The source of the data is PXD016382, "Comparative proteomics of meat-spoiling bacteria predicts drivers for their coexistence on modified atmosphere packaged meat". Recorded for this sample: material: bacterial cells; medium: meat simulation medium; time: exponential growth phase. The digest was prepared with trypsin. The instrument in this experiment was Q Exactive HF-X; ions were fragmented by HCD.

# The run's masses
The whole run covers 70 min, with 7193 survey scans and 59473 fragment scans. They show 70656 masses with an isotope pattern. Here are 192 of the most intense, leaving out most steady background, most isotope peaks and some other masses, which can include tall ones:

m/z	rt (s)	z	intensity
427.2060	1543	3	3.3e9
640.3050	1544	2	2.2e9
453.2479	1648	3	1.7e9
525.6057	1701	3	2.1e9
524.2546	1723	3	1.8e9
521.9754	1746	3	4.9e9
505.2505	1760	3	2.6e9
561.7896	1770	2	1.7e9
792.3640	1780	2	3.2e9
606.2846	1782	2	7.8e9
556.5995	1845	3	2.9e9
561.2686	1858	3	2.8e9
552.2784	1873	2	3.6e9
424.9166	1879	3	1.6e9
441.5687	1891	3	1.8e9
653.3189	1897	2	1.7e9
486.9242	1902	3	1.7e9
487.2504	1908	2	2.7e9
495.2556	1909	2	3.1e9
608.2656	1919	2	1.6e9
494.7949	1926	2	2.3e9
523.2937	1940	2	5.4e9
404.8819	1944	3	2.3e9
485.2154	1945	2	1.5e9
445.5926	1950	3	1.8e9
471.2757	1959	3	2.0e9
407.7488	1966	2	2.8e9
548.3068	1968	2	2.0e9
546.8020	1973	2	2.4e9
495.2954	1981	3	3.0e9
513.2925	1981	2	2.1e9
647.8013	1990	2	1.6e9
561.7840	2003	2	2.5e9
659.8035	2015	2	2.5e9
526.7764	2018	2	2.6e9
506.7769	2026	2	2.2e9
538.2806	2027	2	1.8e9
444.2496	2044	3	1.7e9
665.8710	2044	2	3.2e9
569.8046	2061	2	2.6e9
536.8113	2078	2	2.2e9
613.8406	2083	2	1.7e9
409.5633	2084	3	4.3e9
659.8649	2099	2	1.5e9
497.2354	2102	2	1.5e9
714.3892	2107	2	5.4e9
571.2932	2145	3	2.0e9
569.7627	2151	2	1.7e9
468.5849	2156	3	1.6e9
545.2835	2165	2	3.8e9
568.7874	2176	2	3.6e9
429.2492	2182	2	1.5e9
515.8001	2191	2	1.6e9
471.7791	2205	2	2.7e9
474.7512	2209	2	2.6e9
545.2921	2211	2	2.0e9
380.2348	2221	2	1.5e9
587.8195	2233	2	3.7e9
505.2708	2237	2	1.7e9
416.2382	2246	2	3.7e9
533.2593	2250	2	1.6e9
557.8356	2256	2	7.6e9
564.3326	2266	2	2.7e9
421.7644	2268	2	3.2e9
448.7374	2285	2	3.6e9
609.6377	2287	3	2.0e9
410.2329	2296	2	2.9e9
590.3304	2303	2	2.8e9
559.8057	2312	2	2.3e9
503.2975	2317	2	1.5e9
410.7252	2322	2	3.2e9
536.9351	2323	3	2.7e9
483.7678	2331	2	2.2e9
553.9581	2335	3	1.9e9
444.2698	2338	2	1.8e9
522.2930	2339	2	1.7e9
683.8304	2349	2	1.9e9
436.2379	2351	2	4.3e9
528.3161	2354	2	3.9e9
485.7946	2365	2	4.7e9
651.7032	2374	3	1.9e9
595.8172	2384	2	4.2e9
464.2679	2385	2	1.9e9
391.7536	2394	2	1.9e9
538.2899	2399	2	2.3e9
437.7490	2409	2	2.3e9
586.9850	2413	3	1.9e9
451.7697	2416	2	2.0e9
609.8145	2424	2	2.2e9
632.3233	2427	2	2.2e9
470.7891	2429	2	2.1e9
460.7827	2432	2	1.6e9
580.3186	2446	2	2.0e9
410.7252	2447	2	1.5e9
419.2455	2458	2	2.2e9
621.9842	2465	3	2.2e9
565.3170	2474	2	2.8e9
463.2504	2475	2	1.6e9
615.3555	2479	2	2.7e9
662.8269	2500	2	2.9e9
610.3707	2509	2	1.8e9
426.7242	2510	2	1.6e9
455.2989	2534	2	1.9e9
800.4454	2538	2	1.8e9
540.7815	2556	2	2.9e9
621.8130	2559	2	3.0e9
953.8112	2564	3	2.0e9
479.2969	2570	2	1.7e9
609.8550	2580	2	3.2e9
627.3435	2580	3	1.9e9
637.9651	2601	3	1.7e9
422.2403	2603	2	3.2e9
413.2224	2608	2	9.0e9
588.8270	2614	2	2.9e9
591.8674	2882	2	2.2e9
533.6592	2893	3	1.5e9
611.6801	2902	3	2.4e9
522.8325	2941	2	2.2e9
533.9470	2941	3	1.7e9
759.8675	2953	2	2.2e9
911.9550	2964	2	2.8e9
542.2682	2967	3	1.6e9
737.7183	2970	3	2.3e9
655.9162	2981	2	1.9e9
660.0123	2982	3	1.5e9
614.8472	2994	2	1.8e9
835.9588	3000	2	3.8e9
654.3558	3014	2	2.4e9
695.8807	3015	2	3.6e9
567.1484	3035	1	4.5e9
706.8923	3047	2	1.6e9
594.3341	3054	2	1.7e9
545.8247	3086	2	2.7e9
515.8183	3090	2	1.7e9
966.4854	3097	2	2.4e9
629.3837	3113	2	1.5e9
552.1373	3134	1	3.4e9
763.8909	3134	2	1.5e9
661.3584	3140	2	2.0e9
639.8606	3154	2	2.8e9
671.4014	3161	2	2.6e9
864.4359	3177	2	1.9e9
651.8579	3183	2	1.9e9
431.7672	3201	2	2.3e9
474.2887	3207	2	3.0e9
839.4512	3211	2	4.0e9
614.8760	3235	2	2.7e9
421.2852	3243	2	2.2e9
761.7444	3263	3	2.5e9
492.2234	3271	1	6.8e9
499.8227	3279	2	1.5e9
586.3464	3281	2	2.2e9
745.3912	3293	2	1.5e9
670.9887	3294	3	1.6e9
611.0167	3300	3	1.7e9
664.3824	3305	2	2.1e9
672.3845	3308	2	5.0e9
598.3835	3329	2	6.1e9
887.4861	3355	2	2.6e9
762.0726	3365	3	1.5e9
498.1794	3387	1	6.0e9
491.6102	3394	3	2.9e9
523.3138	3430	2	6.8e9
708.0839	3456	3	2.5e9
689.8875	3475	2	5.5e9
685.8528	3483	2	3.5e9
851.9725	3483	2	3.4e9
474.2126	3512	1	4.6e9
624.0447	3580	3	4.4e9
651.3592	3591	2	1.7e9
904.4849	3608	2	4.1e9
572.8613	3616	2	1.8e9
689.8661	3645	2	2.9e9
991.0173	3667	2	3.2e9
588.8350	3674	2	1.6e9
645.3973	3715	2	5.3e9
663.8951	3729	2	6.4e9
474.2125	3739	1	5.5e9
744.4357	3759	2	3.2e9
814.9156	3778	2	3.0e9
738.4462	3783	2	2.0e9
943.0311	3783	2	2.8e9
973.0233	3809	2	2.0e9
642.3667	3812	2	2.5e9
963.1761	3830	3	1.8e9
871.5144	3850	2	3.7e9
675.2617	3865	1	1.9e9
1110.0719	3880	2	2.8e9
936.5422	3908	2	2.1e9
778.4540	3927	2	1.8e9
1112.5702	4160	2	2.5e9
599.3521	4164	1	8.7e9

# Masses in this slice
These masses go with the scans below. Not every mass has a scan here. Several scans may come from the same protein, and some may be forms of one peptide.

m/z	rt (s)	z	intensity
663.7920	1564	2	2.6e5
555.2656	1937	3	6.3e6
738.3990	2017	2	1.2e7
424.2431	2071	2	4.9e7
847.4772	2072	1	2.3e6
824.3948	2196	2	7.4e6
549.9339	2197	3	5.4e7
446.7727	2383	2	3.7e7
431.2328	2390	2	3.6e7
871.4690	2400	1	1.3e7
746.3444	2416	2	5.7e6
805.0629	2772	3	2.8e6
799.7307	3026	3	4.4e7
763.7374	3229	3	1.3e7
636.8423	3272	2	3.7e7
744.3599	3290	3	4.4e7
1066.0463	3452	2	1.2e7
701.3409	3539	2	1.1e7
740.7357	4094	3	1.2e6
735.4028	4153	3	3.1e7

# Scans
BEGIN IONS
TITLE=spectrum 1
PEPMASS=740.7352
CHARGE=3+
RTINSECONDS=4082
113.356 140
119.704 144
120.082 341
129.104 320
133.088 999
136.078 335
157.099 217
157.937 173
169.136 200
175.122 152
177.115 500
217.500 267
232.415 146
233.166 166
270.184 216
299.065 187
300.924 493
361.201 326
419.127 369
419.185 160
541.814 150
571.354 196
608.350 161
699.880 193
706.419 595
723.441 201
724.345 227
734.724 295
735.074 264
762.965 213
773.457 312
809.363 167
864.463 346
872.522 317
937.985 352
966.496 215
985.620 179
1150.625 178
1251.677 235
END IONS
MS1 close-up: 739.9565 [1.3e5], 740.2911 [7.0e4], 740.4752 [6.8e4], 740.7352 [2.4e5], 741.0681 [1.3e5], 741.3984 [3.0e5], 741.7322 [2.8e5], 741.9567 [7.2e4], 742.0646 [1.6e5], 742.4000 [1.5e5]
Rank 1: QM[Oxidation]QEYLPVTELVEEVLKR (confidence 0.90)
Source protein: ATP-dependent DNA helicase (pcrA, A0A7Z8D0C1)
Peak annotations:
- imm(Y), 136.08
- y1, 175.12
- y10^2+, 608.35
- y12^2+, 706.42
- prec-H2O^3+, 734.72
- y13^2+, 762.97
- y6, 773.46
- b6, 809.36
- y7, 872.52
- y8, 985.62

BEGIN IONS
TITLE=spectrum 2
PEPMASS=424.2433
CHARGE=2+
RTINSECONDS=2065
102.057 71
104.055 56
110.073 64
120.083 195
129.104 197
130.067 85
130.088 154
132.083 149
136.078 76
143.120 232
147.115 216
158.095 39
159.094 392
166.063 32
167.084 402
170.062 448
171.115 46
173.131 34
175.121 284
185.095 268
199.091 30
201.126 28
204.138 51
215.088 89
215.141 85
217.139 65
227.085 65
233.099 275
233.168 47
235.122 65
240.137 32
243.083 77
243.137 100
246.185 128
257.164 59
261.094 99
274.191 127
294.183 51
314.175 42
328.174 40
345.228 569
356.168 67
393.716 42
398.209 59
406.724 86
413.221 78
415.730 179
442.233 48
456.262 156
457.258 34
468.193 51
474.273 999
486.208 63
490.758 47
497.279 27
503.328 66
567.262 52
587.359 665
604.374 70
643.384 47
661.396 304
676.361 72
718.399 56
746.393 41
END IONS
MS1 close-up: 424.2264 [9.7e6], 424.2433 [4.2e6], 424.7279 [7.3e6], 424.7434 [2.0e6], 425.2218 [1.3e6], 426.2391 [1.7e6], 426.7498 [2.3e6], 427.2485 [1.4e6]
Rank 1: WGTGTVVK (confidence 0.99)
Source protein: ATP-dependent DNA helicase (pcrA, A0A7Z8D0C1)
Peak annotations:
- y1-H2O, 129.10
- y1-NH3, 130.09
- y1, 147.12
- imm(W), 159.09
- y4-NH3^2+, 215.14
- y2, 246.19
- prec-NH3^2+, 415.73
- y5, 503.33
- y6, 604.37
- y7-H2O, 643.38
- y7, 661.40

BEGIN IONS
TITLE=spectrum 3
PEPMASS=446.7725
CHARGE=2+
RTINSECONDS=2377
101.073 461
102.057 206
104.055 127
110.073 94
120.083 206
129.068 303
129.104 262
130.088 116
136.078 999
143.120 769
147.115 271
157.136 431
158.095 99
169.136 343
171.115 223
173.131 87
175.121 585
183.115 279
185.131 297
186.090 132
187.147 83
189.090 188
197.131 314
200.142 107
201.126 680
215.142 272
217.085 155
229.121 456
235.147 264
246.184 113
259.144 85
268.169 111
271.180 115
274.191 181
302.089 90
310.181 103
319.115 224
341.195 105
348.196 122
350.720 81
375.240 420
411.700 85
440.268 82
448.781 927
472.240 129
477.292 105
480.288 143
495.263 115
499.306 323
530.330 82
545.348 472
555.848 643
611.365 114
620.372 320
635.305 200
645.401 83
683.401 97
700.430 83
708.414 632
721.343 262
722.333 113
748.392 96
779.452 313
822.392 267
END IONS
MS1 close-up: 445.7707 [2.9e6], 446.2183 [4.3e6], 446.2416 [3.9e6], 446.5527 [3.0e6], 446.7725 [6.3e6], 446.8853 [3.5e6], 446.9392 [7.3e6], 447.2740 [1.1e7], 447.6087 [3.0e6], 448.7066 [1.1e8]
Rank 1: LAYVGITR (confidence 0.90)
Source protein: ATP-dependent DNA helicase (pcrA, A0A7Z8D0C1)
Peak annotations:
- imm(Y), 136.08
- a2, 157.14
- y1-NH3, 158.10
- y1, 175.12
- b2, 185.13
- y2-NH3, 259.14
- b3, 348.20
- y5, 545.35
- y6, 708.41
- y7, 779.45

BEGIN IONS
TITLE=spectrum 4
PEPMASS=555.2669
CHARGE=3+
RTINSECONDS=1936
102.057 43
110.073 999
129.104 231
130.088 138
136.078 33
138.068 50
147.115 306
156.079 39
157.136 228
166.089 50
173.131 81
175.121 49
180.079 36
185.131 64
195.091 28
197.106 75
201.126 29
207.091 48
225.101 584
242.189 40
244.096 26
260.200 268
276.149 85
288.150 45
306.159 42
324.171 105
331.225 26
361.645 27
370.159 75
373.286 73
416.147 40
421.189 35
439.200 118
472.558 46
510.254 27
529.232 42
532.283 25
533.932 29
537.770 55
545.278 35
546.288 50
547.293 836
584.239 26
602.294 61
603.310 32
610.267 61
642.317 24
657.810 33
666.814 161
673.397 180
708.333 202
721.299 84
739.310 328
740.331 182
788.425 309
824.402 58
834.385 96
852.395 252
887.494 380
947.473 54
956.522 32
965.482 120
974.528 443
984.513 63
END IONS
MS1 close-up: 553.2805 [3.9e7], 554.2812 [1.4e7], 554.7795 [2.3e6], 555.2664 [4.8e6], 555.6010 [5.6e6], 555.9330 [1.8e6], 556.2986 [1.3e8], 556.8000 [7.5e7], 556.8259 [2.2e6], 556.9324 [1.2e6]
Rank 1: ALM[Oxidation]EENELEEERR (confidence 0.90)
Source protein: ATP-dependent DNA helicase (pcrA, A0A7Z8D0C1)
Peak annotations:
- imm(E), 102.06
- a2, 157.14
- y1, 175.12
- b2, 185.13
- y2, 331.23
- prec-CH4SO^3+, 533.93
- y8^2+, 537.77
- y9^2+, 602.29
- y10-H2O^2+, 657.81
- y10^2+, 666.81
- y11-CH4SO^2+, 708.33
- y11^2+, 740.33

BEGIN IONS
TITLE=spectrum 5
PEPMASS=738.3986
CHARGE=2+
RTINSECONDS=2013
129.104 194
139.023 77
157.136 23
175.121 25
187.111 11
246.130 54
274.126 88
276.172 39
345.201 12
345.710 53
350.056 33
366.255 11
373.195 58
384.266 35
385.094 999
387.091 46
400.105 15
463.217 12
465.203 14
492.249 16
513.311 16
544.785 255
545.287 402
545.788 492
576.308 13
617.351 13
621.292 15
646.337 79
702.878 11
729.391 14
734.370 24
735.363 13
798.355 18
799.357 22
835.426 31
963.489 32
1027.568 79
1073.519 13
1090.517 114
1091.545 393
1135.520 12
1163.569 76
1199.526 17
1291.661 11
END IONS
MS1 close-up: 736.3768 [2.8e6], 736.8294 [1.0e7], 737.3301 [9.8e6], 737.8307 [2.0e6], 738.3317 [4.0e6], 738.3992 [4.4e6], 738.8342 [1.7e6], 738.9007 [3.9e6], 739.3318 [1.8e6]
Rank 1: ALKAEQTLESETR (confidence 0.90)
Source protein: ATP-dependent DNA helicase (pcrA, A0A7Z8D0C1)
Peak annotations:
- a2, 157.14
- y1, 175.12
- y2, 276.17
- b4-H2O, 366.26
- b4, 384.27
- y4, 492.25
- b5, 513.31
- y5, 621.29
- y11^2+, 646.34
- y12^2+, 702.88
- prec-H2O^2+, 729.39
- y6, 734.37
- y7, 835.43
- y8, 963.49
- y10, 1163.57
- y11, 1291.66

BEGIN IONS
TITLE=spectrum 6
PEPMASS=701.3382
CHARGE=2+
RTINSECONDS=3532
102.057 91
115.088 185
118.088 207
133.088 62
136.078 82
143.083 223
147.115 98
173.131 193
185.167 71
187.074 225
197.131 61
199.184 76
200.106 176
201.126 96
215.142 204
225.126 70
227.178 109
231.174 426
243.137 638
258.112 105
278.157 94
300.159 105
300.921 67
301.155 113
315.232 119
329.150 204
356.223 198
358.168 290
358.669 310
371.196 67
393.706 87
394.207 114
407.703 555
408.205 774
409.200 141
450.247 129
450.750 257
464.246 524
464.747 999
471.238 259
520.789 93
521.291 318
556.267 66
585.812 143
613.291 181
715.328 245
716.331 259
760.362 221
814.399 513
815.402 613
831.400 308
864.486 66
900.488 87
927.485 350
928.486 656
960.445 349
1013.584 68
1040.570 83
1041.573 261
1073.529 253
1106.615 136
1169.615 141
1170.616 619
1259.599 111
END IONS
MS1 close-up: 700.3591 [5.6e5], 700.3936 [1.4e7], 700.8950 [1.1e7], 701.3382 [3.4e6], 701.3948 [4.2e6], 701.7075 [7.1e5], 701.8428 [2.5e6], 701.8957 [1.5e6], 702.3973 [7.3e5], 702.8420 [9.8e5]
Rank 1: AAGELEAFGFMMK (confidence 0.99)
Source protein: ATP-dependent DNA helicase (pcrA, A0A7Z8D0C1)
Peak annotations:
- imm(E), 102.06
- a2, 115.09
- b2, 143.08
- y1, 147.12
- b3, 200.11
- y2, 278.16
- a4, 301.16
- b4, 329.15
- y3, 409.20
- y4, 556.27
- y5, 613.29
- y6, 760.36
- y7, 831.40
- y8, 960.45
- y9, 1073.53
- y11, 1259.60
Likely co-fragmented peptide: RGDAAPM[Oxidation]VIIELV (2+), giving y1 118.09, y2 231.17, b5 471.24, b7 715.33, b8 814.40, b9 927.49, b10 1040.57, b11 1169.62

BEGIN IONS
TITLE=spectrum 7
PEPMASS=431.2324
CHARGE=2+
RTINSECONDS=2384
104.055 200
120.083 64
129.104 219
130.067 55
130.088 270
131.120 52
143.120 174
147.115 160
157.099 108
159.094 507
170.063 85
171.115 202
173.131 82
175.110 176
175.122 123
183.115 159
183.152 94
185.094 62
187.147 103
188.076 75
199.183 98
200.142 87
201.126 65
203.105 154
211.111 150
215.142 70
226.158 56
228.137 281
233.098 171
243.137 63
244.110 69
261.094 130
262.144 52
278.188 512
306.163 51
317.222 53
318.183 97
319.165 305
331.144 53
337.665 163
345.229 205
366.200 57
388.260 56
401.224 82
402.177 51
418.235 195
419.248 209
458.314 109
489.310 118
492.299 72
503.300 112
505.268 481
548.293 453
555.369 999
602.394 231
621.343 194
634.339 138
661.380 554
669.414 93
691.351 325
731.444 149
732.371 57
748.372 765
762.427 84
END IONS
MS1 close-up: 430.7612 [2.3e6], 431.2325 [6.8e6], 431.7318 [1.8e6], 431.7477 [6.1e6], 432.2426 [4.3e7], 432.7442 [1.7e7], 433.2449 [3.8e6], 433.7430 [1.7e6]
Rank 1: LGWSVGDK (confidence 0.99)
Source protein: ATP-dependent DNA helicase (pcrA, A0A7Z8D0C1)
Peak annotations:
- y1-H2O, 129.10
- y1-NH3, 130.09
- a2, 143.12
- y1, 147.12
- imm(W), 159.09
- b2, 171.12
- y2, 262.14
- y3, 319.17
- int GWS, 331.14
- y6-NH3^2+, 337.67
- y4, 418.24
- y5, 505.27
- y6, 691.35
- y7, 748.37

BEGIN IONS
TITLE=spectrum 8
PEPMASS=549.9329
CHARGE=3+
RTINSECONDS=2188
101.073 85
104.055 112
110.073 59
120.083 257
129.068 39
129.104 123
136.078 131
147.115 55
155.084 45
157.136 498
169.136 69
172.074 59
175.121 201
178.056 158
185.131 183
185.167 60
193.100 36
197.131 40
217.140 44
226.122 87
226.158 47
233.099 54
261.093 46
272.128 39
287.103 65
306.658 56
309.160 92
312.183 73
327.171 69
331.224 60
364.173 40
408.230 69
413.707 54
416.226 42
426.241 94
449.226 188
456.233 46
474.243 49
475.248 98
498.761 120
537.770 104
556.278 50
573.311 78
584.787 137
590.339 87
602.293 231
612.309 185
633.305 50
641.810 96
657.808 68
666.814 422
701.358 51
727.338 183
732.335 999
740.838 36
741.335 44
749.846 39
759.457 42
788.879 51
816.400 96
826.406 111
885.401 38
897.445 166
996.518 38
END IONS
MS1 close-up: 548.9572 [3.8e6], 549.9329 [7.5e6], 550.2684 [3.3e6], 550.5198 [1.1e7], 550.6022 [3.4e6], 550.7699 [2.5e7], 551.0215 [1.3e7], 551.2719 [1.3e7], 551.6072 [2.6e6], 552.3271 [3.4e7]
Compared with scan 4, the neutral mass is about 16.00 Da lighter. The peaks in common include that scan's b2, y1, y2, y8^2+, y9^2+ and y10^2+. Moved by the same mass, divided by the ion's charge: scan 4's y11^2+ to 732.34.
Rank 1: ALMEENELEEERR (confidence 0.99)
Source protein: ATP-dependent DNA helicase (pcrA, A0A7Z8D0C1)
Peak annotations:
- imm(M), 104.06
- a2, 157.14
- y1, 175.12
- b2, 185.13
- int ME-CO, 233.10
- int ME, 261.09
- y2, 331.22
- y6^2+, 416.23
- y8^2+, 537.77
- y9^2+, 602.29
- y10-H2O^2+, 657.81
- y10^2+, 666.81
- y11^2+, 732.34
- y12^2+, 788.88
Likely co-fragmented peptide: VPGATFQDTNGDVAVDHYHR (4+), giving b2 197.13, y2 312.18, b5 426.24, y3 475.25, b6 573.31, y4 612.31, y5 727.34, b8 816.40, y6 826.41, y7 897.45, y8 996.52

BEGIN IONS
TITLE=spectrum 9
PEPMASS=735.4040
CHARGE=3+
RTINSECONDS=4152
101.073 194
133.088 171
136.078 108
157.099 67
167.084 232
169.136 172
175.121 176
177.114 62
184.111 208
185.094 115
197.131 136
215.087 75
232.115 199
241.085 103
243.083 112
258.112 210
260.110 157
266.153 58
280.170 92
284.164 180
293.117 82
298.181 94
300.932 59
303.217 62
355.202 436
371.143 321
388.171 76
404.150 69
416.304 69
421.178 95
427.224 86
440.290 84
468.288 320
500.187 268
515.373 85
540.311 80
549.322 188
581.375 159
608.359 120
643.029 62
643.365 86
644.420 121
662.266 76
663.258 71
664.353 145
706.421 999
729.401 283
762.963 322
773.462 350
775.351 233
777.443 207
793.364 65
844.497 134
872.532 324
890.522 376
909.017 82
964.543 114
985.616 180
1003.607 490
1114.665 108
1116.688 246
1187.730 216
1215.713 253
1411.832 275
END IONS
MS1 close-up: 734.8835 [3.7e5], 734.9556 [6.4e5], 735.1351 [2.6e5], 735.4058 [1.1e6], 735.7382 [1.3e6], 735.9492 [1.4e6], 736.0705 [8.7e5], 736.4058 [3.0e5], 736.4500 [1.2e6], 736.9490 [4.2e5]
Against scan 1, the neutral mass is about 15.99 Da lighter. Shared peaks include that scan's y1, y6, y7, y8, y10^2+, y12^2+ and y13^2+. Moved by the same mass: scan 1's b6 to 793.36.
Rank 1: QMQEYLPVTELVEEVLKR (confidence 0.99)
Source protein: ATP-dependent DNA helicase (pcrA, A0A7Z8D0C1)
Peak annotations:
- a1, 101.07
- imm(Y), 136.08
- int PV-CO, 169.14
- y1, 175.12
- int PV, 197.13
- a2, 232.12
- b2-NH3, 243.08
- int QE, 258.11
- b2, 260.11
- int PVT-H2O, 280.17
- int EY, 293.12
- int PVT, 298.18
- y2, 303.22
- b3-NH3, 371.14
- b3, 388.17
- y3, 416.30
- int QEY, 421.18
- int PVTE, 427.22
- b4-NH3, 500.19
- y4, 515.37
- int PVTEL, 540.31
- y9-NH3^2+, 549.32
- y10^2+, 608.36
- y5, 644.42
- b5-H2O, 662.27
- b5-NH3, 663.26
- y12^2+, 706.42
- prec-H2O^3+, 729.40
- y13^2+, 762.96
- y6, 773.46
- b6-H2O, 775.35
- b6, 793.36
- y14^2+, 844.50
- y7, 872.53
- y15^2+, 909.02
- y16-NH3^2+, 964.54
- y8, 985.62
- y9, 1114.67
- y10, 1215.71
- y12, 1411.83

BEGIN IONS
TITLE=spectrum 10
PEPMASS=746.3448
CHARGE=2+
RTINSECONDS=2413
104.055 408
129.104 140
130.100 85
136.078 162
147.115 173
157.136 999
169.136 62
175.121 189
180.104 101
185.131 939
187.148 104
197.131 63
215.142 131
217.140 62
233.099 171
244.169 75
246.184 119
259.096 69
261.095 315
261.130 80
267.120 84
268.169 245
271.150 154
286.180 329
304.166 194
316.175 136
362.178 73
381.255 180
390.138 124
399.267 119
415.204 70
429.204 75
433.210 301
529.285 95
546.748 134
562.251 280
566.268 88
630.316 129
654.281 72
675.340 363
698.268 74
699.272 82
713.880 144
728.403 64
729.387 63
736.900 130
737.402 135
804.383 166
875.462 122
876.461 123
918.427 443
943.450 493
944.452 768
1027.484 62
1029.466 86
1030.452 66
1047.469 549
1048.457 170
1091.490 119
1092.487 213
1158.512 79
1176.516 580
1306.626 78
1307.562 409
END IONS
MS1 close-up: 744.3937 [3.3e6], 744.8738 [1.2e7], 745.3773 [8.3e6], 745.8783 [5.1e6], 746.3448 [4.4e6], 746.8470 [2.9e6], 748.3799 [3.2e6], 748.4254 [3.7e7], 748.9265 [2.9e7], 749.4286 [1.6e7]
Compared with scan 8, the neutral mass is about 156.10 Da lighter. Shared peaks include that scan's b2 and y1. Shifted by that mass, divided by the ion's charge: that scan's y11^2+ to 654.28 (y10^2+ here).
Rank 1: ALMEENELEEER (confidence 0.99)
Source protein: ATP-dependent DNA helicase (pcrA, A0A7Z8D0C1)
Peak annotations:
- imm(M), 104.06
- a2, 157.14
- y1, 175.12
- b2, 185.13
- int ME-CO, 233.10
- int EE, 259.10
- int ME, 261.10
- y2, 304.17
- b3, 316.18
- int MEE, 390.14
- y3-H2O, 415.20
- y3, 433.21
- y4, 562.25
- y10^2+, 654.28
- y5, 675.34
- y6, 804.38
- y7, 918.43
- y8-H2O, 1029.47
- y8-NH3, 1030.45
- y8, 1047.47
- y9-H2O, 1158.51
- y9, 1176.52
- y10, 1307.56
Likely co-fragmented peptide: AITLM[Oxidation]PSEGPDDVK (2+), giving y1 147.12, y2 246.18, b3 286.18, b4 399.27, y6 630.32, y9 943.45

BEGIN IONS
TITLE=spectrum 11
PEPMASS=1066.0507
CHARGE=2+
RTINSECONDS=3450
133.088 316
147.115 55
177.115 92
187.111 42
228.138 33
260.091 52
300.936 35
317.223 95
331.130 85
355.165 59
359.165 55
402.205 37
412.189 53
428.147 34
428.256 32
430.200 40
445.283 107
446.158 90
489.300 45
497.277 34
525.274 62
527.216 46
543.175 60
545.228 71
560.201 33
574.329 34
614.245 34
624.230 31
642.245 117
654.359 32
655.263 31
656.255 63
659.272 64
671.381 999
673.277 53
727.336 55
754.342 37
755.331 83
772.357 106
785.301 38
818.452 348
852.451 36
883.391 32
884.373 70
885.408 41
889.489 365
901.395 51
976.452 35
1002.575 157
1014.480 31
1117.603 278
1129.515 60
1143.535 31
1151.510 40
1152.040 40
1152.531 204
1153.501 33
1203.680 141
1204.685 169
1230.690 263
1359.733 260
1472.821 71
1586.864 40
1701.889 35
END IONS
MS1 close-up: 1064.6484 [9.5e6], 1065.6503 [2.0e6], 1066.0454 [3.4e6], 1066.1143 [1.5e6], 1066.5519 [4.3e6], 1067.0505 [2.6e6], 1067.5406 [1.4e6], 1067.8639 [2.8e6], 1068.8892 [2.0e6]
Rank 1: VSGDADNLELDIAFPEQGIK (confidence 0.99)
Source protein: ATP-dependent DNA helicase (pcrA, A0A7Z8D0C1)
Peak annotations:
- y1, 147.12
- b2, 187.11
- int NL, 228.14
- int SGD, 260.09
- y3, 317.22
- int SGDA, 331.13
- int PEQ, 355.17
- b4, 359.17
- a5, 402.21
- b5-H2O, 412.19
- y4-NH3, 428.26
- b5, 430.20
- y4, 445.28
- int PEQGI, 525.27
- b6-H2O, 527.22
- b6, 545.23
- y5, 574.33
- b7-NH3, 642.25
- y6-NH3, 654.36
- b7, 659.27
- y6, 671.38
- b8-H2O, 754.34
- b8-NH3, 755.33
- b8, 772.36
- y7, 818.45
- b9-H2O, 883.39
- b9-NH3, 884.37
- y8, 889.49
- b9, 901.40
- y9, 1002.58
- b10, 1014.48
- y10, 1117.60
- b11, 1129.52
- y11, 1230.69
- y12, 1359.73
- y13, 1472.82
- y14, 1586.86
- y15, 1701.89

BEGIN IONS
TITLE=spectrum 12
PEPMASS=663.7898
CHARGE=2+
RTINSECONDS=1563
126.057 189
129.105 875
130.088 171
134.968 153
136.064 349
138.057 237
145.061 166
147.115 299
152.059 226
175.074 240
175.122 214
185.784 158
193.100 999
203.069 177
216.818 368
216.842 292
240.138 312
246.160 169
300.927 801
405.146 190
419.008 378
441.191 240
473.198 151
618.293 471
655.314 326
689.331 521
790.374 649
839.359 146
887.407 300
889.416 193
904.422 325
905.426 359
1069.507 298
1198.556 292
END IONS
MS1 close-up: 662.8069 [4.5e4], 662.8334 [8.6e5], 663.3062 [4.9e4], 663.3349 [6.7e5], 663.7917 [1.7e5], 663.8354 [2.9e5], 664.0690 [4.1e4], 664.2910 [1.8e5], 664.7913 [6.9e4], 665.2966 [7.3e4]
Rank 1: unassigned

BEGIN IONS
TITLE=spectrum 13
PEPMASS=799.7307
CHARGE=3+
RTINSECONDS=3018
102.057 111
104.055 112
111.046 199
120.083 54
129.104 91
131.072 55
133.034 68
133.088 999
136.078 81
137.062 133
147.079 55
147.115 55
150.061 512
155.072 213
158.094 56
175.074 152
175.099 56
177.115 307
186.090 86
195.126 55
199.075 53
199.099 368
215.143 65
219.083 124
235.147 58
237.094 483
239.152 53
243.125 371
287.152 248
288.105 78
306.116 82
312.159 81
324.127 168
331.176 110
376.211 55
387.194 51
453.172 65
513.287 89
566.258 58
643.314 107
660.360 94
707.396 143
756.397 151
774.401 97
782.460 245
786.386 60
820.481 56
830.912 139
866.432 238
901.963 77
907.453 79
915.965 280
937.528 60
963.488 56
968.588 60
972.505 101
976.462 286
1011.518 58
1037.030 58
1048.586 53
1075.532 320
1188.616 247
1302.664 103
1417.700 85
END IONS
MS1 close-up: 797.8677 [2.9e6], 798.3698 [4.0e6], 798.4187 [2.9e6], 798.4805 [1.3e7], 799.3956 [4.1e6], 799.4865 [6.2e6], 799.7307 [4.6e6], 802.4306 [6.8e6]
Rank 1: RINEFNSDVLNDKDAVIESSM isolated at M+1 (confidence 0.99)
Source protein: L-cystine uptake protein TcyP (CKN69_05970, A0A4R9CJ90)
Peak annotations:
- imm(E), 102.06
- imm(M), 104.06
- imm(F), 120.08
- int SS-CO, 147.08
- y1, 150.06
- int SS, 175.07
- y2-H2O, 219.08
- y2, 237.09
- y3-H2O, 306.12
- y3, 324.13
- y4, 453.17
- b4, 513.29
- y5, 566.26
- b5, 660.36
- b6, 774.40
- b14^2+, 830.91
- b15^2+, 866.43
- b16-NH3^2+, 907.45
- b16^2+, 915.97
- b17^2+, 972.51
- b8, 976.46
- b18^2+, 1037.03
- b9, 1075.53
- b10, 1188.62
- b11, 1302.66
- b12, 1417.70

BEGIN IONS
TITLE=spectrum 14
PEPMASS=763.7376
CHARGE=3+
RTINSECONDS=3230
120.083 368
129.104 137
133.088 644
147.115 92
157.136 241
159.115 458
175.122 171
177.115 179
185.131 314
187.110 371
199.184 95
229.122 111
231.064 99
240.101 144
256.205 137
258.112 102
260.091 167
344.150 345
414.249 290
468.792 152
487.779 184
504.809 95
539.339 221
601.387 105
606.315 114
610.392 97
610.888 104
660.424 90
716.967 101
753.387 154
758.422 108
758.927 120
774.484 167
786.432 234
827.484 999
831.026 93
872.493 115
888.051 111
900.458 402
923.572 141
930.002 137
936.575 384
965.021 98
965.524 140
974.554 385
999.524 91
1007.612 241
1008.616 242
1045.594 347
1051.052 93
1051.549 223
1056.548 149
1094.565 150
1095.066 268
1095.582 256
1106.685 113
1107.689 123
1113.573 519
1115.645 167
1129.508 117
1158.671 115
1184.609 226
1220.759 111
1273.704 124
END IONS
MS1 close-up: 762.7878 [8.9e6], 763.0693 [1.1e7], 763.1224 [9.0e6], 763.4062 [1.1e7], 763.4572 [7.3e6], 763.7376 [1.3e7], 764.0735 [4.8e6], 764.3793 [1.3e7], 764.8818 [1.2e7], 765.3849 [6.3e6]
Rank 1: VSGDADNLELDIAFPEQGIKR isolated at M+2 (confidence 0.98)
Source protein: ATP-dependent DNA helicase (pcrA, A0A7Z8D0C1)
Peak annotations:
- imm(F), 120.08
- a2, 159.12
- y1, 175.12
- b2, 187.11
- int SGD, 260.09
- y7^2+, 414.25
- y8^2+, 487.78
- y5, 601.39
- y13^2+, 758.42
- y13^2+ 13C, 758.93
- y7, 827.48
- y17^2+, 965.02
- y17^2+ 13C, 965.52
- y8, 974.55
- y9, 1045.59
- y19^2+, 1051.05
- y19^2+ 13C, 1051.55
- y20^2+, 1094.57
- y20^2+ 13C, 1095.07
- b11, 1129.51
- y10, 1158.67
- y11, 1273.70

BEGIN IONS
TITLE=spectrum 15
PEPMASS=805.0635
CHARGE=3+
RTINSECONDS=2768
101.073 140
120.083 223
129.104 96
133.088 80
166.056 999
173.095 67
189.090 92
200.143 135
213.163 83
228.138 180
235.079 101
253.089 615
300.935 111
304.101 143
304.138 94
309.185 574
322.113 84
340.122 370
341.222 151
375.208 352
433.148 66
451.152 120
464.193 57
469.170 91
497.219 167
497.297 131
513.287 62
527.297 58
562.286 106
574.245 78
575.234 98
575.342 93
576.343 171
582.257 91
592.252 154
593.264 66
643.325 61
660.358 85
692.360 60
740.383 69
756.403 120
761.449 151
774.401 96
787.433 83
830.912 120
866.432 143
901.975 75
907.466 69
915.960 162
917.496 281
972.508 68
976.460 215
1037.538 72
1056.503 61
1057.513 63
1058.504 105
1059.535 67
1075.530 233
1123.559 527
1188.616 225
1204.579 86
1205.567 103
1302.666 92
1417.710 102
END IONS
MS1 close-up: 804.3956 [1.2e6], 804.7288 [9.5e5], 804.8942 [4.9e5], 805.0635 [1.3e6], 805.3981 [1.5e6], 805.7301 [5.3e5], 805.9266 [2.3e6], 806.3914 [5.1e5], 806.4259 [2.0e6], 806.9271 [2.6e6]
Rank 1: RINEFNSDVLNDKDAVIESSM[Oxidation] isolated at M+1 (confidence 0.99)
Source protein: L-cystine uptake protein TcyP (CKN69_05970, A0A4R9CJ90)
Peak annotations:
- imm(F), 120.08
- y1, 166.06
- y2-CH4SO, 189.09
- int IN-CO, 200.14
- int VL, 213.16
- int IN, 228.14
- y2-H2O, 235.08
- y2, 253.09
- y3-H2O, 322.11
- y3, 340.12
- y4-H2O, 451.15
- y4, 469.17
- b4, 513.29
- y5, 582.26
- b5-NH3, 643.33
- b5, 660.36
- b6, 774.40
- b14^2+, 830.91
- b15^2+, 866.43
- b16^2+, 915.96
- b17^2+, 972.51
- b8, 976.46
- b9-H2O, 1057.51
- b9-NH3, 1058.50
- b9, 1075.53
- b10, 1188.62
- b11, 1302.67

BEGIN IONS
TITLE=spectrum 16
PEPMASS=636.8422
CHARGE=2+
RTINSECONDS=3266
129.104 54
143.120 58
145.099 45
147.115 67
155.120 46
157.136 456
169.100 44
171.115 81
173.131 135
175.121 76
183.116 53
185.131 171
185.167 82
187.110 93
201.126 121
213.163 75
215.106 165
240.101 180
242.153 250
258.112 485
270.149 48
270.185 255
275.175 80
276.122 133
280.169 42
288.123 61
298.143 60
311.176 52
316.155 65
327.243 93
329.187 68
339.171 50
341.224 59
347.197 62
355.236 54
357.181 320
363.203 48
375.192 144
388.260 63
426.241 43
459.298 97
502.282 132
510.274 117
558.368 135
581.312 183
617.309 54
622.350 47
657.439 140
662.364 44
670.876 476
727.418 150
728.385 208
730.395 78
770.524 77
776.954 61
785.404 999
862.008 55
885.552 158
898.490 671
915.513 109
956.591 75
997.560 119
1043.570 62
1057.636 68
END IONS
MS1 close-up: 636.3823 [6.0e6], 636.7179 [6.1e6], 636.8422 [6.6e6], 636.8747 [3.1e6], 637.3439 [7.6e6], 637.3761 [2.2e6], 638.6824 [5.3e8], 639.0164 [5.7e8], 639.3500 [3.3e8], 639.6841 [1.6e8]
Rank 1: SSTVLGFAFTSR (confidence 0.99)
Source protein: L-cystine uptake protein TcyP (CKN69_05970, A0A4R9CJ90)
Peak annotations:
- y1, 175.12
- b3-H2O, 258.11
- int VLG, 270.19
- b3, 276.12
- a4, 347.20
- b4-H2O, 357.18
- y3, 363.20
- b4, 375.19
- y4, 510.27
- y5, 581.31
- y6, 728.39
- y7, 785.40
- y8, 898.49
- y9, 997.56
Likely co-fragmented peptide: VDTADLVVALGAK (2+), giving y1 147.12, b2 215.11, y3 275.18, b3 316.16, y4 388.26, y5 459.30, y6 558.37, y7 657.44, y8 770.52, y9 885.55, y10 956.59, y11 1057.64

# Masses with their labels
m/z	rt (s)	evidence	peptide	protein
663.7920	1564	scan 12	not assigned	-
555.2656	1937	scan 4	ALM[Oxidation]EENELEEERR	pcrA
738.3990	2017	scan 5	ALKAEQTLESETR	pcrA
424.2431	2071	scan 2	WGTGTVVK	pcrA
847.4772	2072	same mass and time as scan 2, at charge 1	WGTGTVVK	pcrA
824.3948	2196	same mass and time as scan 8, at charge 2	ALMEENELEEERR	pcrA
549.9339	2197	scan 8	ALMEENELEEERR	pcrA
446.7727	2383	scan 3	LAYVGITR	pcrA
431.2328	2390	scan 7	LGWSVGDK	pcrA
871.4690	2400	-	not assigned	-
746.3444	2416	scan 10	ALMEENELEEER	pcrA
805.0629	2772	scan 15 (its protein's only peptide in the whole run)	RINEFNSDVLNDKDAVIESSM[Oxidation] isolated at M+1	L-cystine uptake protein TcyP (A0A4R9CJ90) (rests on one peptide)
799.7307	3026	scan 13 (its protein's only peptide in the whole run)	RINEFNSDVLNDKDAVIESSM isolated at M+1	L-cystine uptake protein TcyP (A0A4R9CJ90) (rests on one peptide)
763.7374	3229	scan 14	VSGDADNLELDIAFPEQGIKR isolated at M+2	pcrA
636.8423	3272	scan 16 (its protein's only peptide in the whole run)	SSTVLGFAFTSR	L-cystine uptake protein TcyP (A0A4R9CJ90) (rests on one peptide)
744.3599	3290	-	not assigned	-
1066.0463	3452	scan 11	VSGDADNLELDIAFPEQGIK	pcrA
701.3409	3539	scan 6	AAGELEAFGFMMK	pcrA
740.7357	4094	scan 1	QM[Oxidation]QEYLPVTELVEEVLKR	pcrA
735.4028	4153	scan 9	QMQEYLPVTELVEEVLKR	pcrA

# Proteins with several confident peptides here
- Scans 1, 2, 3, 4, 5, 6, 7, 8, 9, 10, 11 and 14: 10 peptides of ATP-dependent DNA helicase (pcrA, A0A7Z8D0C1). These scans cover residues 456-468, 472-489, 495-507, 586-606, 689-696 and 702-730 of its 741 residues.
- Scans 13, 15 and 16: 2 peptides of L-cystine uptake protein TcyP (CKN69_05970, A0A4R9CJ90). These scans cover residues 297-308 and 444-464 of its 464 residues.